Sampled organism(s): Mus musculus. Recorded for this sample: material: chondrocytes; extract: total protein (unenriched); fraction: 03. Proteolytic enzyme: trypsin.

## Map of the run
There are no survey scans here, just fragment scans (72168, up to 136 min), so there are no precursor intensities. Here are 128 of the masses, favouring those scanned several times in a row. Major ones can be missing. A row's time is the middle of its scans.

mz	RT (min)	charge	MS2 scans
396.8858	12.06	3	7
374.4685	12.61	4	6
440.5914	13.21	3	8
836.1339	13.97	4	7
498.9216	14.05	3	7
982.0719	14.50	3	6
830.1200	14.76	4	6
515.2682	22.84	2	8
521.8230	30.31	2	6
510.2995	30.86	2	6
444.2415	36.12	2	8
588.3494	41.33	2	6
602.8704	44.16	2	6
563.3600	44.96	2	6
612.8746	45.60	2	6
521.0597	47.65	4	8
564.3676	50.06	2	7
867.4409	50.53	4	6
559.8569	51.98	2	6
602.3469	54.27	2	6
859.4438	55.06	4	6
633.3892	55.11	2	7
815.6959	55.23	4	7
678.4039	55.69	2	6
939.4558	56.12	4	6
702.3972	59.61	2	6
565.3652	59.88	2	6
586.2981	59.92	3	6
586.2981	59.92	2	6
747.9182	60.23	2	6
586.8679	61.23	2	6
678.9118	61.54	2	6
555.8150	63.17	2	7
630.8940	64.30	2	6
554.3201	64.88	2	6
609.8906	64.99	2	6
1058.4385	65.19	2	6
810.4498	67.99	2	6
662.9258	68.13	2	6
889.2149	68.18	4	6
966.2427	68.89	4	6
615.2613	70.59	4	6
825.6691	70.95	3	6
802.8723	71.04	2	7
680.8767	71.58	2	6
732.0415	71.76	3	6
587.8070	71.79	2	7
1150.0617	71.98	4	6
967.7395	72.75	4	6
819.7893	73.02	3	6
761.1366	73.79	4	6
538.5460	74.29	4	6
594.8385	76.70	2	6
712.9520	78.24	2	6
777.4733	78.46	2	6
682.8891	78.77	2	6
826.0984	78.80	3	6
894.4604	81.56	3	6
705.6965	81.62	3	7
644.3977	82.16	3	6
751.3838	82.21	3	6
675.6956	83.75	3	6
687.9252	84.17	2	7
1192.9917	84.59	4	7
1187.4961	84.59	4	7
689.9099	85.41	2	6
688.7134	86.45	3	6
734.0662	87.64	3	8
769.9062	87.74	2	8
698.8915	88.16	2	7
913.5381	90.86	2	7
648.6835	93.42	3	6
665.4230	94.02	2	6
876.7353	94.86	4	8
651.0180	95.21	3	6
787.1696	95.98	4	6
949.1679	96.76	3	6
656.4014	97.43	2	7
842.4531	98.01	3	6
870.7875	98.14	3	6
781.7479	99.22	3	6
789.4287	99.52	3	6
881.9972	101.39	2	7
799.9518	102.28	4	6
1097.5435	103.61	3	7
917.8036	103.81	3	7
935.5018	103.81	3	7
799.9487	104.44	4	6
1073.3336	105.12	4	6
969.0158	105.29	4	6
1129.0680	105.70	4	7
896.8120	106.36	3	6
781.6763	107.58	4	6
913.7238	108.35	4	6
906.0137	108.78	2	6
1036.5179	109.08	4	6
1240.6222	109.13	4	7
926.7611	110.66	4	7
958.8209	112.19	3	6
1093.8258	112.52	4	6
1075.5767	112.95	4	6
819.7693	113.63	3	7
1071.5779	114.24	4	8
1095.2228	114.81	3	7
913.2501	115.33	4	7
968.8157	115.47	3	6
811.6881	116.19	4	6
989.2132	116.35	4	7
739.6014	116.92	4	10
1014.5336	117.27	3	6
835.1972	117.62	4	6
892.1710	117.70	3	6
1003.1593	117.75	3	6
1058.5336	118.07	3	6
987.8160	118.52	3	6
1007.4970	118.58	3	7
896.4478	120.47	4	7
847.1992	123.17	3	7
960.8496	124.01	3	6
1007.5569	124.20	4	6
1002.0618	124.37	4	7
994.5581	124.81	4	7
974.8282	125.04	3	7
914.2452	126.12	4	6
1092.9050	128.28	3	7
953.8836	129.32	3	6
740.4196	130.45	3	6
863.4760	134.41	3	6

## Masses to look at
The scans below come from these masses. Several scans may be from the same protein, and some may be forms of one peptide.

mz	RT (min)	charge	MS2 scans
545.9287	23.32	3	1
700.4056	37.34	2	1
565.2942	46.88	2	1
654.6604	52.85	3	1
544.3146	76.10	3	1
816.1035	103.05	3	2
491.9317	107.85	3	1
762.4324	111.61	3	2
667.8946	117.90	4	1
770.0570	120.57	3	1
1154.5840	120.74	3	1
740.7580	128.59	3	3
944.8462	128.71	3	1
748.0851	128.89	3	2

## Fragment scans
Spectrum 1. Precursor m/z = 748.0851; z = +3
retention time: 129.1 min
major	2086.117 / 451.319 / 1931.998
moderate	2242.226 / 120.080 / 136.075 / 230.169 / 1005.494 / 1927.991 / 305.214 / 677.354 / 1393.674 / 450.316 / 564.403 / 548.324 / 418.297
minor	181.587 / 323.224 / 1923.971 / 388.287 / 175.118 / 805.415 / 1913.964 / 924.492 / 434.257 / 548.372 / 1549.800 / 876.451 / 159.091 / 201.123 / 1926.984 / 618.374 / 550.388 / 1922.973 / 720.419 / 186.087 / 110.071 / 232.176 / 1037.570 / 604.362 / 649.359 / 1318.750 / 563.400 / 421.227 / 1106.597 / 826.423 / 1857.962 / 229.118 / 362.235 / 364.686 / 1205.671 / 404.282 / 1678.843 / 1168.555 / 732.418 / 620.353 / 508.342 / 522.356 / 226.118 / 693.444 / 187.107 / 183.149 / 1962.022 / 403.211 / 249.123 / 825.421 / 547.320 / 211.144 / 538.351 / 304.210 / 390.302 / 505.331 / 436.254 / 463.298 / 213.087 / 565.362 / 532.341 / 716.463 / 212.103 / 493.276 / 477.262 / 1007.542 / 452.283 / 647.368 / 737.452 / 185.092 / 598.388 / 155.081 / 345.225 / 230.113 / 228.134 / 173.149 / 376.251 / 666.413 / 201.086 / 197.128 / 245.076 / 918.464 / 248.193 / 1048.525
Candidate: (+304.21)-GMGGAFVLVLYDEIK(+304.21) with a sodium ion in place of a proton (+21.982 Da) (unlocalised)
Probability: 90%
Source protein: ADP/ATP translocase 1 (Slc25a4, P48962) (or a close relative)
Ions assigned: 120.080: immonium F, 136.075: immonium Y, 186.087: int(GGA), 305.214: whole tag, 362.235: b1, 451.319: y1, 493.276: b2, 564.403: y2, 693.444: y3, 825.421: b6, 924.492: b7, 1037.570: b8, 1106.597: y6, 1205.671: y7, 1318.750: y8, 1549.800: b12, 1678.843: b13, 2242.226: p

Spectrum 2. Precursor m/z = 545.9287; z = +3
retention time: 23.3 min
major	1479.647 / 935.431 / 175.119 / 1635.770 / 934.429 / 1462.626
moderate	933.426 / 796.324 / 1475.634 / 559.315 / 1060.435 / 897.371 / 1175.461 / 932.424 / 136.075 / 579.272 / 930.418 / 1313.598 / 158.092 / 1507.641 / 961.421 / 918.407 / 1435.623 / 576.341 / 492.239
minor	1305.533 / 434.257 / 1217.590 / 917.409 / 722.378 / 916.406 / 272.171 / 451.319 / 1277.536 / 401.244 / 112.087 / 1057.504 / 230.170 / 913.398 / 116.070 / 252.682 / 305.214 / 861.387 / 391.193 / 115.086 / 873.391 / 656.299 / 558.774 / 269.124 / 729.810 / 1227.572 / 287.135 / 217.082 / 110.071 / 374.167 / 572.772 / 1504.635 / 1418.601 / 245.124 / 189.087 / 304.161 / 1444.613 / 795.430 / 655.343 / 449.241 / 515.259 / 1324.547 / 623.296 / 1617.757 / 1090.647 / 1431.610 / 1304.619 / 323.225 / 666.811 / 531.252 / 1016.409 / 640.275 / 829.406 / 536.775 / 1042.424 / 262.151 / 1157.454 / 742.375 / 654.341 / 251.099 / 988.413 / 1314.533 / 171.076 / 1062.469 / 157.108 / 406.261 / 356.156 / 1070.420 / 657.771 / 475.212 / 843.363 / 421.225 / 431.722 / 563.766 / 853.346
Candidate: (+304.21)-RDYTGC(+57.02)STSER
Probability: 99%
Source protein: Myelin protein zero-like protein 1 (Mpzl1, Q3TEW6)
Ions assigned: 112.087: immonium R-NH3, 136.075: immonium Y, 157.108: y1-H2O, 158.092: y1-NH3, 175.119: y1, 287.135: y2-NH3, 304.161: y2, 305.214: whole tag, 374.167: y3-NH3, 391.193: y3, 449.241: b5++, 475.212: y4-NH3, 492.239: y4, 559.315: b2-NH3, 563.766: b7-H2O++, 572.772: b7++, 576.341: b2, 579.272: y5, 623.296: b8++, 666.811: b9++, 722.378: b3-NH3, 796.324: y7, 897.371: y8, 1042.424: y9-H2O, 1057.504: b6, 1060.435: y9, 1157.454: y10-H2O, 1175.461: y10, 1227.572: b8-H2O, 1635.770: p

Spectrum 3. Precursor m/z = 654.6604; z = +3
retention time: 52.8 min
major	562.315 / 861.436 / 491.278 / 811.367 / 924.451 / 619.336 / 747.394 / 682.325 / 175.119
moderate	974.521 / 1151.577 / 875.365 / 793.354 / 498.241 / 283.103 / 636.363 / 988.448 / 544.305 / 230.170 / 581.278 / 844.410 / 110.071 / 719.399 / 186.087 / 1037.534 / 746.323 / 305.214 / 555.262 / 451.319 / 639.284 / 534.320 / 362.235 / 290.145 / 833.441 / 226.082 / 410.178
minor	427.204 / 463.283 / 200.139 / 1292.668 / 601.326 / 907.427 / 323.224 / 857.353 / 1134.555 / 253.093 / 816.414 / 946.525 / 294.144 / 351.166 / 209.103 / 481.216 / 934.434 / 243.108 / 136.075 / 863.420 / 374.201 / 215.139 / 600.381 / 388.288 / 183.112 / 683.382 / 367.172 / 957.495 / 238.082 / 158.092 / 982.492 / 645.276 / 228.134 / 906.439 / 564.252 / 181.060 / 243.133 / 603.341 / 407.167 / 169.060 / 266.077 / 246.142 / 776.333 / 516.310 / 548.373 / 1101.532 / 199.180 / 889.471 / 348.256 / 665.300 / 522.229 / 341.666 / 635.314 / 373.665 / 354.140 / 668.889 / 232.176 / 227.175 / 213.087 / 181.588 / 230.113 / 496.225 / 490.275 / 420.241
Candidate: (+304.21)-GEAGQNLLETM(+15.99)AHDR
Probability: 99%
Source protein: E3 SUMO-protein ligase RanBP2 (Ranbp2, Q9ERU9)
Ions assigned: 110.071: immonium H, 158.092: y1-NH3, 175.119: y1, 186.087: int(GQ), 199.180: int(LL-CO), 200.139: int(NL-CO), 209.103: int(AH), 215.139: int(LE-CO), 227.175: int(LL), 228.134: int(NL), 243.108: int(QN), 243.133: int(LE), 253.093: int(HD), 290.145: y2, 305.214: whole tag, 341.666: y6-CH4SO++, 362.235: b1, 373.665: y6++, 410.178: y3-NH3, 427.204: y3, 463.283: a2, 481.216: y4-NH3, 491.278: b2, 498.241: y4, 534.320: a3, 544.305: b3-H2O, 562.315: b3, 581.278: y5-CH4SO, 601.326: b4-H2O, 619.336: b4, 645.276: y5, 682.325: y6-CH4SO, 719.399: a5, 746.323: y6, 747.394: b5, 811.367: y7-CH4SO, 833.441: a6, 844.410: b6-NH3, 857.353: y7-H2O, 861.436: b6, 875.365: y7, 924.451: y8-CH4SO, 946.525: a7, 957.495: b7-NH3, 974.521: b7, 988.448: y8, 1037.534: y9-CH4SO, 1101.532: y9, 1151.577: y10-CH4SO

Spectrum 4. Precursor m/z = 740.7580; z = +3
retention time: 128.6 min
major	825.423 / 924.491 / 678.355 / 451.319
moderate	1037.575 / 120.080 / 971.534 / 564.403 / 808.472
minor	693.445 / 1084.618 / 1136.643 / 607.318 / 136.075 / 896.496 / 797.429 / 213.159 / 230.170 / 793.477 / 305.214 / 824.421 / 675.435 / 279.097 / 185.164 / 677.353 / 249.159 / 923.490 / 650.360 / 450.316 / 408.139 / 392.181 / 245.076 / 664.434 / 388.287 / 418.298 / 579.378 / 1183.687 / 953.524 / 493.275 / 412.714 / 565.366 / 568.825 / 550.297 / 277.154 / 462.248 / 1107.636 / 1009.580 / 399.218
Compared with scan 1, this peptide measures about 21.98 Da lighter. Shared peaks include that scan's b2, b6, b7, b8, y1, y2 and y3. Moved by the same mass: scan 1's y6 to 1084.618, y7 to 1183.687.
Candidate: (+304.21)-GMGGAFVLVLYDEIK(+304.21)
Probability: 99%
Source protein: ADP/ATP translocase 1 (Slc25a4, P48962) (or a close relative)
Ions assigned: 120.080: immonium F, 136.075: immonium Y, 185.164: int(VL-CO), 213.159: int(VL), 245.076: int(DE), 249.159: int(LY-CO), 277.154: int(LY), 279.097: int(YD), 305.214: whole tag, 392.181: int(LYD), 408.139: int(YDE), 451.319: y1, 493.275: b2, 550.297: b3, 564.403: y2, 607.318: b4, 650.360: a5, 675.435: y3-H2O, 678.355: b5, 693.445: y3, 797.429: a6, 808.472: y4, 825.423: b6, 896.496: a7, 924.491: b7, 953.524: y5-H2O, 971.534: y5, 1009.580: a8, 1037.575: b8, 1084.618: y6, 1136.643: b9, 1183.687: y7

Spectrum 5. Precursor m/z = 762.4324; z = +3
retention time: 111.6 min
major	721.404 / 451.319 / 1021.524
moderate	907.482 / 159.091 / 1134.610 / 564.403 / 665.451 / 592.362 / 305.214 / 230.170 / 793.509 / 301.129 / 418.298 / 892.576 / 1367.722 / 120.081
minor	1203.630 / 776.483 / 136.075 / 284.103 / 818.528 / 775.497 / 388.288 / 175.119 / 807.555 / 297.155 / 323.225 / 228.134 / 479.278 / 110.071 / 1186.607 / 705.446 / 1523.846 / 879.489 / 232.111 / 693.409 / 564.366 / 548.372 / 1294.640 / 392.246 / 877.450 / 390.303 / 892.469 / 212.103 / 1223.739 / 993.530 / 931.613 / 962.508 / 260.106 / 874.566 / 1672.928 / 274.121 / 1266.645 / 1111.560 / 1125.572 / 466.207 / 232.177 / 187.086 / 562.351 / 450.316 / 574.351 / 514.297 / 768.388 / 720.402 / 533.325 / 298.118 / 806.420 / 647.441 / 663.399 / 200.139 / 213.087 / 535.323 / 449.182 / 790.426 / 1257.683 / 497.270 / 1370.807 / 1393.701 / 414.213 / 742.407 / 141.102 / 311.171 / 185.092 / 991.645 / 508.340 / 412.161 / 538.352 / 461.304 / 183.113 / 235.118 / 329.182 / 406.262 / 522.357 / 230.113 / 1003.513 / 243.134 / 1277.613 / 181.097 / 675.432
Candidate: (+304.21)-SSLEWNLC(+57.02)VVQTLK(+304.21)
Probability: 99%
Source protein: E3 SUMO-protein ligase RanBP2 (Ranbp2, Q9ERU9)
Ions assigned: 159.091: immonium W, 200.139: int(NL-CO), 212.103: int(QT-H2O), 228.134: int(NL), 230.113: int(QT), 232.111: int(C(+57.02)V-CO), 243.134: int(LE), 260.106: int(C(+57.02)V), 274.121: int(LC(+57.02)), 301.129: int(WN), 305.214: whole tag, 311.171: int(VQT-H2O), 329.182: int(VQT), 392.246: b1, 414.213: int(WNL), 451.319: y1, 479.278: b2, 564.366: a3, 564.403: y2, 574.351: b3-H2O, 592.362: b3, 647.441: y3-H2O, 665.451: y3, 693.409: a4, 721.404: b4, 775.497: y4-H2O, 776.483: y4-NH3, 793.509: y4, 874.566: y5-H2O, 879.489: a5, 892.576: y5, 907.482: b5, 991.645: y6, 993.530: a6, 1003.513: b6-H2O, 1021.524: b6, 1134.610: b7, 1266.645: a8, 1277.613: b8-NH3, 1294.640: b8, 1393.701: b9

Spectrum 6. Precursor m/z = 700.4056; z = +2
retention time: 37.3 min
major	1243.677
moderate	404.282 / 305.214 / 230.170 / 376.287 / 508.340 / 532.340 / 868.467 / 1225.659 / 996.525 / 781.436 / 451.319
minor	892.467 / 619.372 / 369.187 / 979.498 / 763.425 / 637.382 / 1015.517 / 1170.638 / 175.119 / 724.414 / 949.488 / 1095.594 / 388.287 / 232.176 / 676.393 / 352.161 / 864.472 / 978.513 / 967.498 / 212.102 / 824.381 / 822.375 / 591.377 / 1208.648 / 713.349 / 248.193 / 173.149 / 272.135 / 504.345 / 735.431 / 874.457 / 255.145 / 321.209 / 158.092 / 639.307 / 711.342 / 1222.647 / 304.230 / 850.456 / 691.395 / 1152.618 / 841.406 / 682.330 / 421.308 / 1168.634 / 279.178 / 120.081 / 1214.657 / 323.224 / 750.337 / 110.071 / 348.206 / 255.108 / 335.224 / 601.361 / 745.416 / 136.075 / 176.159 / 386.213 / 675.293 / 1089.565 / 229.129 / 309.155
Candidate: (+304.21)-VQSGSEGK(+304.21)
Probability: 99%
Source protein: E3 SUMO-protein ligase RanBP2 (Ranbp2, Q9ERU9)
Ions assigned: 305.214: whole tag, 376.287: a1, 404.282: b1, 451.319: y1, 504.345: a2, 508.340: y2, 532.340: b2, 591.377: a3, 601.361: b3-H2O, 619.372: b3, 637.382: y3, 676.393: b4, 691.395: p-H2O++, 724.414: y4, 735.431: a5, 745.416: b5-H2O, 763.425: b5, 781.436: y5, 850.456: y6-H2O, 864.472: a6, 868.467: y6, 874.457: b6-H2O, 892.467: b6, 949.488: b7, 978.513: y7-H2O, 979.498: y7-NH3, 996.525: y7

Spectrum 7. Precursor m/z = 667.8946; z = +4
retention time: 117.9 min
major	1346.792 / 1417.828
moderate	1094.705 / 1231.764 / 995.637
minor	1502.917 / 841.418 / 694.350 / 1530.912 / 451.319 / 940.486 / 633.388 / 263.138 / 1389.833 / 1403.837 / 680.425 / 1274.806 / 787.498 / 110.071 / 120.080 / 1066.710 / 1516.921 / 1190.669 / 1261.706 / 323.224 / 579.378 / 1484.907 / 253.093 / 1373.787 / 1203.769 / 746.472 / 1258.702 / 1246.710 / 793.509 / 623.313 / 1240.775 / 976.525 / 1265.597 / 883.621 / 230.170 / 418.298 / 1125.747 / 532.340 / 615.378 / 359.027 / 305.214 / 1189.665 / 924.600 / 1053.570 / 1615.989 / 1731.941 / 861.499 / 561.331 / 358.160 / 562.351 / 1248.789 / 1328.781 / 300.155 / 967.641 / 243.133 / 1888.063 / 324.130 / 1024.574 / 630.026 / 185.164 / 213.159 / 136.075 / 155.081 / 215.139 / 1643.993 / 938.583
Candidate: (+304.21)-GM(+15.99)GGAFVLVLYDEIK(+304.21)K(+304.21)
Probability: 90%
Source protein: ADP/ATP translocase 1 (Slc25a4, P48962) (or a close relative)
Ions assigned: 120.080: immonium F, 136.075: immonium Y, 305.214: whole tag, 451.319: y1, 623.313: b4, 694.350: b5, 841.418: b6, 883.621: y2, 940.486: b7, 1053.570: b8, 1125.747: y4, 1240.775: y5, 1403.837: y6, 1516.921: y7, 1615.989: y8

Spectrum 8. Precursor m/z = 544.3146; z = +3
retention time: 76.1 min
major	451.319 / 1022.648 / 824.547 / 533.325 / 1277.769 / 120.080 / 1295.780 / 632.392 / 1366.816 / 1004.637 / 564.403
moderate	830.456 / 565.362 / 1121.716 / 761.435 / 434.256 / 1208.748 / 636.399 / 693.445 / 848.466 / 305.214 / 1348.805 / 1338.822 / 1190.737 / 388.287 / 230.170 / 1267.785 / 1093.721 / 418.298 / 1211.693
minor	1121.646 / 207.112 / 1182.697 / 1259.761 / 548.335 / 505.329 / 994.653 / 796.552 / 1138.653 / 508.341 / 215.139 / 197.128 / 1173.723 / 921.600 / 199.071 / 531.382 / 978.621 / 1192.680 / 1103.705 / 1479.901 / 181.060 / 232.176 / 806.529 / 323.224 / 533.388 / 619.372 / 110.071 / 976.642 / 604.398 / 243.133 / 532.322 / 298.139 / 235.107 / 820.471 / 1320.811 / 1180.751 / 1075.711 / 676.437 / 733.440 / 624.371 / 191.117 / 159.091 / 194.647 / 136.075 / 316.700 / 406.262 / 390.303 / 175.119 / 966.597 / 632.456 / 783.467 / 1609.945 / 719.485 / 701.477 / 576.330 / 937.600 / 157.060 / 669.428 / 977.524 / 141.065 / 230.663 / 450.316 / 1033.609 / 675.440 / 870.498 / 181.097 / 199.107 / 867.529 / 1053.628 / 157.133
Candidate: (+304.21)-EVVESFANK(+304.21)
Probability: 99%
Source protein: E3 SUMO-protein ligase RanBP2 (Ranbp2, Q9ERU9)
Ions assigned: 120.080: immonium F, 305.214: whole tag, 406.262: a1, 434.256: b1, 451.319: y1, 505.329: a2, 533.325: b2, 548.335: y2-NH3, 565.362: y2, 604.398: a3, 619.372: y3-NH3, 632.392: b3, 636.399: y3, 733.440: a4, 761.435: b4, 783.467: y4, 820.471: a5, 830.456: b5-H2O, 848.466: b5, 870.498: y5, 977.524: b6-H2O

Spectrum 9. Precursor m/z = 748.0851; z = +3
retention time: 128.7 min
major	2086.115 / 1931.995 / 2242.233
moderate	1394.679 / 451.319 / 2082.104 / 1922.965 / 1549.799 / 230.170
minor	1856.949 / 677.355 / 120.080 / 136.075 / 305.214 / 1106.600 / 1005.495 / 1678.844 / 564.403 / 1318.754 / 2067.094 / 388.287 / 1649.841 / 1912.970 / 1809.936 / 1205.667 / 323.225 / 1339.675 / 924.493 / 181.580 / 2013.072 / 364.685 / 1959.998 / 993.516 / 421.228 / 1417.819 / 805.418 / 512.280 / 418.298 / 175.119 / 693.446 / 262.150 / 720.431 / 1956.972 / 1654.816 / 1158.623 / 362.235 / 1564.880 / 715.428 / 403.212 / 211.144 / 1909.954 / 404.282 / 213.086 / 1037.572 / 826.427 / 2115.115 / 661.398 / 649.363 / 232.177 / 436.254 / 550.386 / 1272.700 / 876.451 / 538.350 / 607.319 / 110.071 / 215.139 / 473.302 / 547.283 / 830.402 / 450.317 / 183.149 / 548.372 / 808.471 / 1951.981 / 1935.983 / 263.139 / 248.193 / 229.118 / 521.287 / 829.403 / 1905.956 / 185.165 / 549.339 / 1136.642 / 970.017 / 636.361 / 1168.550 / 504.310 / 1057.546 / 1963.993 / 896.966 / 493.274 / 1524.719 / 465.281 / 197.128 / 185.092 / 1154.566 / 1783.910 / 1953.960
Same precursor as scan 1 and at about the same time. Shared peaks include that scan's b12, b13, y1, y2, y3, y6, y7 and y8.
Candidate: (+304.21)-GMGGAFVLVLYDEIK(+304.21) with a sodium ion in place of a proton (+21.982 Da) (unlocalised)
Probability: 90%
Source protein: ADP/ATP translocase 1 (Slc25a4, P48962) (or a close relative)
Ions assigned: 120.080: immonium F, 136.075: immonium Y, 305.214: whole tag, 362.235: b1, 451.319: y1, 465.281: a2, 493.274: b2, 564.403: y2, 607.319: b4, 693.446: y3, 924.493: b7, 993.516: y5, 1037.572: b8, 1106.600: y6, 1136.642: b9, 1205.667: y7, 1318.754: y8, 1417.819: y9, 1549.799: b12, 1564.880: y10, 1678.844: b13, 2242.233: p

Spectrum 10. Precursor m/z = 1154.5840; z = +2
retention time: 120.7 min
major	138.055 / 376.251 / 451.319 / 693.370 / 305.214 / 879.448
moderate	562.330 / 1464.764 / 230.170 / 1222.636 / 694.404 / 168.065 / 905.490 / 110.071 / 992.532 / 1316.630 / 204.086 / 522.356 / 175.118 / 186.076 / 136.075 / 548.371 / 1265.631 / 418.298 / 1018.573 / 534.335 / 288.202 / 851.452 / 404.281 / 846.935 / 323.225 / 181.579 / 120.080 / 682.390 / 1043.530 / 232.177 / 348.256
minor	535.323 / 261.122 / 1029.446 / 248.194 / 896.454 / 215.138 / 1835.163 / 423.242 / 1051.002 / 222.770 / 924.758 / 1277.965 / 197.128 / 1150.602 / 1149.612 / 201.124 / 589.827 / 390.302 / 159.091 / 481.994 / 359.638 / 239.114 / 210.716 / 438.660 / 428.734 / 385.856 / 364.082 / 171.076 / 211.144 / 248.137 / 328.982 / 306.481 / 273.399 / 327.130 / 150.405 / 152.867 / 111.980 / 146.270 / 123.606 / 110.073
Candidate: (+304.21)-AWMWLASDFSDGDAK(+304.21)
Probability: 99%
Source protein: E3 SUMO-protein ligase RanBP2 (Ranbp2, Q9ERU9)
Ions assigned: 120.080: immonium F, 159.091: immonium W, 305.214: whole tag, 348.256: a1, 376.251: b1, 451.319: y1, 522.356: y2, 534.335: a2, 562.330: b2, 693.370: b3, 694.404: y4, 851.452: a4, 879.448: b4, 992.532: b5, 1043.530: y7, 1150.602: b7, 1265.631: b8, 1316.630: y10

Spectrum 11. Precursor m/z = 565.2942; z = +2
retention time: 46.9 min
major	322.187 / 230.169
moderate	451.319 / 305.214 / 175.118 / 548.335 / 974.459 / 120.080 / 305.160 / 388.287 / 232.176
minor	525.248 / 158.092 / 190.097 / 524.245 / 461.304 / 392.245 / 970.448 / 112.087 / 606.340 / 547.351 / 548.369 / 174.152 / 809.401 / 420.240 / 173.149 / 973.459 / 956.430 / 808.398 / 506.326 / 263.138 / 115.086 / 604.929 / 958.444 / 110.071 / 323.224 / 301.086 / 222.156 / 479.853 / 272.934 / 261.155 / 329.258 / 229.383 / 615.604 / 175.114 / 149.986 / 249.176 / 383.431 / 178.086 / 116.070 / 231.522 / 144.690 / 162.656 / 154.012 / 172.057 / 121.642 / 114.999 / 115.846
Candidate: unassigned

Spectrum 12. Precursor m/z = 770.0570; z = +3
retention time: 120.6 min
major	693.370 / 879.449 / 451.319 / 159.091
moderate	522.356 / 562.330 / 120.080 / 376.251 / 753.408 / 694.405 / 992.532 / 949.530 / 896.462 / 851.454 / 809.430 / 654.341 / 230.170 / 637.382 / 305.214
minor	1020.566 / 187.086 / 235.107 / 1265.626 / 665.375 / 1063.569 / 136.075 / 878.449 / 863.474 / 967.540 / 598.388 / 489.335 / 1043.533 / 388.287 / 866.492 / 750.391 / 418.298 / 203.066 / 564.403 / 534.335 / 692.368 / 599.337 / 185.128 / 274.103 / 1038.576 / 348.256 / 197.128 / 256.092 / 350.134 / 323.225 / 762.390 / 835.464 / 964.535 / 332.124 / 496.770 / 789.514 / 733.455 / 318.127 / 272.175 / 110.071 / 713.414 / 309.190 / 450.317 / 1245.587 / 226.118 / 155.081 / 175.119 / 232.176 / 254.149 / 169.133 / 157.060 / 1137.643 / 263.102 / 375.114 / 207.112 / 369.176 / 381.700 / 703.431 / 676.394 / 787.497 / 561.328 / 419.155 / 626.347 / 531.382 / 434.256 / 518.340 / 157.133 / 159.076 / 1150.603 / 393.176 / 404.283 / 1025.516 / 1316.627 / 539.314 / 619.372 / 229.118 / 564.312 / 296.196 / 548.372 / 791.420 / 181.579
The same neutral mass as scan 10, at another charge and at about the same time. The peaks in common include that scan's b5, b7, b8, y1, y2, y4, y7 and y10.
Candidate: (+304.21)-AWMWLASDFSDGDAK(+304.21)
Probability: 99%
Source protein: E3 SUMO-protein ligase RanBP2 (Ranbp2, Q9ERU9)
Ions assigned: 120.080: immonium F, 157.133: int(LA-CO), 159.076: int(AS), 159.091: immonium W, 185.128: int(LA), 203.066: int(SD), 207.112: int(FS-CO), 235.107: int(FS), 256.092: int(ASD-H2O), 263.102: int(DF), 274.103: int(ASD), 305.214: whole tag, 318.127: int(WM), 332.124: int(SDF-H2O), 348.256: a1, 350.134: int(SDF), 375.114: int(SDGD), 376.251: b1, 451.319: y1, 522.356: y2, 534.335: a2, 562.330: b2, 619.372: y3-H2O, 637.382: y3, 665.375: a3, 676.394: y4-H2O, 693.370: b3, 694.405: y4, 791.420: y5-H2O, 809.430: y5, 851.454: a4, 878.449: y6-H2O, 879.449: b4, 896.462: y6, 964.535: a5, 992.532: b5, 1025.516: y7-H2O, 1043.533: y7, 1063.569: b6, 1150.603: b7, 1245.587: y9, 1265.626: b8, 1316.627: y10

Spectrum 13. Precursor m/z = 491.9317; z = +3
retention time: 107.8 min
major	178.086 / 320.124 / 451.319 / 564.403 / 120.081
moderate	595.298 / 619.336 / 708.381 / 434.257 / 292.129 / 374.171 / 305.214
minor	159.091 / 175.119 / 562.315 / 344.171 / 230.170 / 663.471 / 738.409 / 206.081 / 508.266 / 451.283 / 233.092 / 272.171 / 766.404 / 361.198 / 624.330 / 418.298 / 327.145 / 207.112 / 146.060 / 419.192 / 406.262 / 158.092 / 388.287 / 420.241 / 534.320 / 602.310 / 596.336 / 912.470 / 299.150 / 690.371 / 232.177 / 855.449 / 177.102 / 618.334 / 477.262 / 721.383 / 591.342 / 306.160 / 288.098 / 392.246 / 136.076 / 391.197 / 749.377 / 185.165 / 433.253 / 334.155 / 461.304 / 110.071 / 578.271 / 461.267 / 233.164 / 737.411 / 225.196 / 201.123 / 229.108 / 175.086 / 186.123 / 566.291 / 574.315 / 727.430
Candidate: (+304.21)-EQGFLSFWR
Probability: 99%
Source protein: ADP/ATP translocase 1 (Slc25a4, P48962)
Ions assigned: 120.081: immonium F, 158.092: y1-NH3, 159.091: immonium W, 175.119: y1, 305.214: whole tag, 344.171: y2-NH3, 361.198: y2, 406.262: a1, 434.257: b1, 508.266: y3, 534.320: a2, 562.315: b2, 578.271: y4-NH3, 591.342: a3, 595.298: y4, 602.310: b3-NH3, 619.336: b3, 690.371: y5-H2O, 708.381: y5, 738.409: a4, 749.377: b4-NH3, 766.404: b4, 855.449: y6, 912.470: y7

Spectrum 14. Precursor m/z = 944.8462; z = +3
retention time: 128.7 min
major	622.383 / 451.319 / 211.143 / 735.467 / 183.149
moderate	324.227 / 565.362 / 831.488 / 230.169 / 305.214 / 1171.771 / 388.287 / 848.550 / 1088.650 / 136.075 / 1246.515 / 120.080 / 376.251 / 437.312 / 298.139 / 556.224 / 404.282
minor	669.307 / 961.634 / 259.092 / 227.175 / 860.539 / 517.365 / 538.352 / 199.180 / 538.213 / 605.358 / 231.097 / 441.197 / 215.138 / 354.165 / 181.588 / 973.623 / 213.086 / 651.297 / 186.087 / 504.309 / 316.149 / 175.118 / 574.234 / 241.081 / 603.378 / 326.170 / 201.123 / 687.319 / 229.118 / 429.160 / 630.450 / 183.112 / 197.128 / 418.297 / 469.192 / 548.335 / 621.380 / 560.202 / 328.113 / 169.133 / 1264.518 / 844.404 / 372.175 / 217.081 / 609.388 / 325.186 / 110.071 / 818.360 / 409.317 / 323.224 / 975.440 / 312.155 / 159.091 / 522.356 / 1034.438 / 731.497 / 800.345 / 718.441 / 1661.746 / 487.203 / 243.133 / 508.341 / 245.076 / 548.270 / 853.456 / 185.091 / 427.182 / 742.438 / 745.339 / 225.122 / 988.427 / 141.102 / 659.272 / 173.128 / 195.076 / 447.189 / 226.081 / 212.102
Candidate: EELDSLMTDETIANVPILILGNK(+304.21)
Probability: 99%
Source protein: Small COPII coat GTPase SAR1B (Sar1b, Q9CQC9)
Ions assigned: 231.097: a2, 241.081: b2-H2O, 259.092: b2, 298.139: int(LDS-H2O), 305.214: whole tag, 316.149: int(LDS), 324.227: int(PIL), 354.165: b3-H2O, 372.175: b3, 437.312: int(PILI), 447.189: int(DSLM), 451.319: y1, 469.192: b4-H2O, 487.203: b4, 548.335: y2-NH3, 556.224: b5-H2O, 565.362: y2, 574.234: b5, 605.358: y3-NH3, 622.383: y3, 669.307: b6-H2O, 687.319: b6, 718.441: y4-NH3, 735.467: y4, 800.345: b7-H2O, 818.360: b7, 848.550: y5, 961.634: y6, 1034.438: b9, 1171.771: y8, 1246.515: b11-H2O, 1264.518: b11, 1661.746: b15

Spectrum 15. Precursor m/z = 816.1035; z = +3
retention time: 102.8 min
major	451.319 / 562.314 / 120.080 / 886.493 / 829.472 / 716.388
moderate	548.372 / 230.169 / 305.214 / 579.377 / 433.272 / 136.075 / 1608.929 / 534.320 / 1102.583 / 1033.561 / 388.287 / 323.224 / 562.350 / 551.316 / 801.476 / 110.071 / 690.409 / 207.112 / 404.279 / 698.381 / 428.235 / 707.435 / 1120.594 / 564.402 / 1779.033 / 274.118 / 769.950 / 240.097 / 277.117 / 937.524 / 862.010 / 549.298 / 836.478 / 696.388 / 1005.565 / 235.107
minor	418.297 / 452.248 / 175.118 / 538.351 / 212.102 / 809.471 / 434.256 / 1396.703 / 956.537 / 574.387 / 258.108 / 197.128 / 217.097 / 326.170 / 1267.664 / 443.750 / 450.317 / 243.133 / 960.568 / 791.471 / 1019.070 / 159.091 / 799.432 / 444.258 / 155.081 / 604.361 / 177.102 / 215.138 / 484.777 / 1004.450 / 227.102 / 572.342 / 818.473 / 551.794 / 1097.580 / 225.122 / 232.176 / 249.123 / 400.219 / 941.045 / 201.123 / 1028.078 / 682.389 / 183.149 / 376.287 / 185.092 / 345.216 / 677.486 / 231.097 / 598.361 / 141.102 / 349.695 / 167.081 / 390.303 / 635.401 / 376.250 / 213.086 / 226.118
Candidate: (+304.21)-QEPGLGFSFELTEQQK(+304.21)
Probability: 90%
Source protein: Medium-chain specific acyl-CoA dehydrogenase, mitochondrial (Acadm, P45952)
Ions assigned: 120.080: immonium F, 155.081: int(PG), 197.128: int(LT-H2O), 207.112: int(FS-CO), 213.086: int(TE-H2O), 215.138: int(LT), 217.097: int(FS-H2O), 225.122: int(EL-H2O), 227.102: int(EP), 231.097: int(TE), 235.107: int(FS), 240.097: int(EQ-H2O), 243.133: int(EL), 249.123: int(FE-CO), 258.108: int(EQ), 277.117: int(FE), 305.214: whole tag, 433.272: b1, 451.319: y1, 534.320: a2, 562.314: b2, 562.350: y2-NH3, 579.377: y2, 690.409: y3-NH3, 698.381: b4-H2O, 707.435: y3, 716.388: b4, 801.476: a5, 818.473: y4-H2O, 829.472: b5, 836.478: y4, 886.493: b6, 937.524: y5, 1005.565: a7, 1033.561: b7, 1102.583: b8-H2O, 1120.594: b8, 1267.664: b9, 1396.703: b10

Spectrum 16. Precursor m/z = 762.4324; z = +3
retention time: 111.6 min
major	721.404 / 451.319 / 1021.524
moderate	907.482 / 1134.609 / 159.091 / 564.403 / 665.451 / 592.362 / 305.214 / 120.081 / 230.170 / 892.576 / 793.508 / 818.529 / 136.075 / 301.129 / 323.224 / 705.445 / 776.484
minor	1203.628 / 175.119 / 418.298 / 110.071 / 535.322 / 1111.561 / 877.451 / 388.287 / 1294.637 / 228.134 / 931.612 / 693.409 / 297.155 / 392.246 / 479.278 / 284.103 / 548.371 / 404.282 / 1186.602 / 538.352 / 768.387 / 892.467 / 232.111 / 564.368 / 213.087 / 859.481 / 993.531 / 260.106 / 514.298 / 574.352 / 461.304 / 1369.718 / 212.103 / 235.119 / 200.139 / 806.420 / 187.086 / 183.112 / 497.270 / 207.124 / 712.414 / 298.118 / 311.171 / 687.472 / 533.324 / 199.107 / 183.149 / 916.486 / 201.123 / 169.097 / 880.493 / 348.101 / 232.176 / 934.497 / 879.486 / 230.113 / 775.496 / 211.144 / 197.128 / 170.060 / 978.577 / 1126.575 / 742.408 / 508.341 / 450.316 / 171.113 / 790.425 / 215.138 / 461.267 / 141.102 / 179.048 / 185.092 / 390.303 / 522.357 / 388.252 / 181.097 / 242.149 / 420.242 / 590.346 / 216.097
Same precursor as scan 5 and at about the same time. The peaks in common include scan 5's b6, b7, b8, y1, y2, y3, y4 and y5.
Candidate: (+304.21)-SSLEWNLC(+57.02)VVQTLK(+304.21)
Probability: 99%
Source protein: E3 SUMO-protein ligase RanBP2 (Ranbp2, Q9ERU9)
Ions assigned: 159.091: immonium W, 183.112: int(SL-H2O), 197.128: int(TL-H2O), 200.139: int(NL-CO), 201.123: int(SL), 212.103: int(QT-H2O), 215.138: int(TL), 228.134: int(NL), 230.113: int(QT), 232.111: int(C(+57.02)V-CO), 260.106: int(C(+57.02)V), 301.129: int(WN), 305.214: whole tag, 388.252: y4-H2O++, 392.246: b1, 451.319: y1, 461.267: b2-H2O, 479.278: b2, 564.368: a3, 564.403: y2, 574.352: b3-H2O, 592.362: b3, 665.451: y3, 693.409: a4, 721.404: b4, 775.496: y4-H2O, 776.484: y4-NH3, 793.508: y4, 879.486: a5, 880.493: a5 13C, 892.576: y5, 907.482: b5, 993.531: a6, 1021.524: b6, 1134.609: b7, 1294.637: b8

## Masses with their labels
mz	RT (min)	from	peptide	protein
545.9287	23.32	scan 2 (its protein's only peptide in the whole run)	(+304.21)-RDYTGC(+57.02)STSER	Mpzl1 (rests on one peptide)
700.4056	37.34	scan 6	(+304.21)-VQSGSEGK(+304.21)	Ranbp2
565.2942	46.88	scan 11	unknown	-
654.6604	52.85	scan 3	(+304.21)-GEAGQNLLETM(+15.99)AHDR	Ranbp2
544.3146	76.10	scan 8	(+304.21)-EVVESFANK(+304.21)	Ranbp2
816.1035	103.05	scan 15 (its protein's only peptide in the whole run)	(+304.21)-QEPGLGFSFELTEQQK(+304.21)	Acadm (rests on one peptide)
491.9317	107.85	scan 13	(+304.21)-EQGFLSFWR	Slc25a4
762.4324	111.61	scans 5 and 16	(+304.21)-SSLEWNLC(+57.02)VVQTLK(+304.21)	Ranbp2
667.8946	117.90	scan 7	(+304.21)-GM(+15.99)GGAFVLVLYDEIK(+304.21)K(+304.21)	Slc25a4 (or a close relative)
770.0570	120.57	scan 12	(+304.21)-AWMWLASDFSDGDAK(+304.21)	Ranbp2
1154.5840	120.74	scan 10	(+304.21)-AWMWLASDFSDGDAK(+304.21)	Ranbp2
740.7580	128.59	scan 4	(+304.21)-GMGGAFVLVLYDEIK(+304.21)	Slc25a4 (or a close relative)
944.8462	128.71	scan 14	EELDSLMTDETIANVPILILGNK(+304.21)	Sar1b
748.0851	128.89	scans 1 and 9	(+304.21)-GMGGAFVLVLYDEIK(+304.21) with a sodium ion in place of a proton (+21.982 Da) (unlocalised)	Slc25a4 (or a close relative)

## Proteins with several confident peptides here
- Scans 1, 4, 7, 9 and 13: 3 peptides of ADP/ATP translocase 1 (Slc25a4, P48962). These scans cover residues 64-72 and 281-296 of its 298 residues. 2 of the peptides could also come from a close relative.
- Scans 3, 5, 6, 8, 10, 12 and 16: 5 peptides of E3 SUMO-protein ligase RanBP2 (Ranbp2, Q9ERU9). These scans cover residues 199-212, 336-350, 371-379, 1941-1955 and 2402-2409 of its 3053 residues.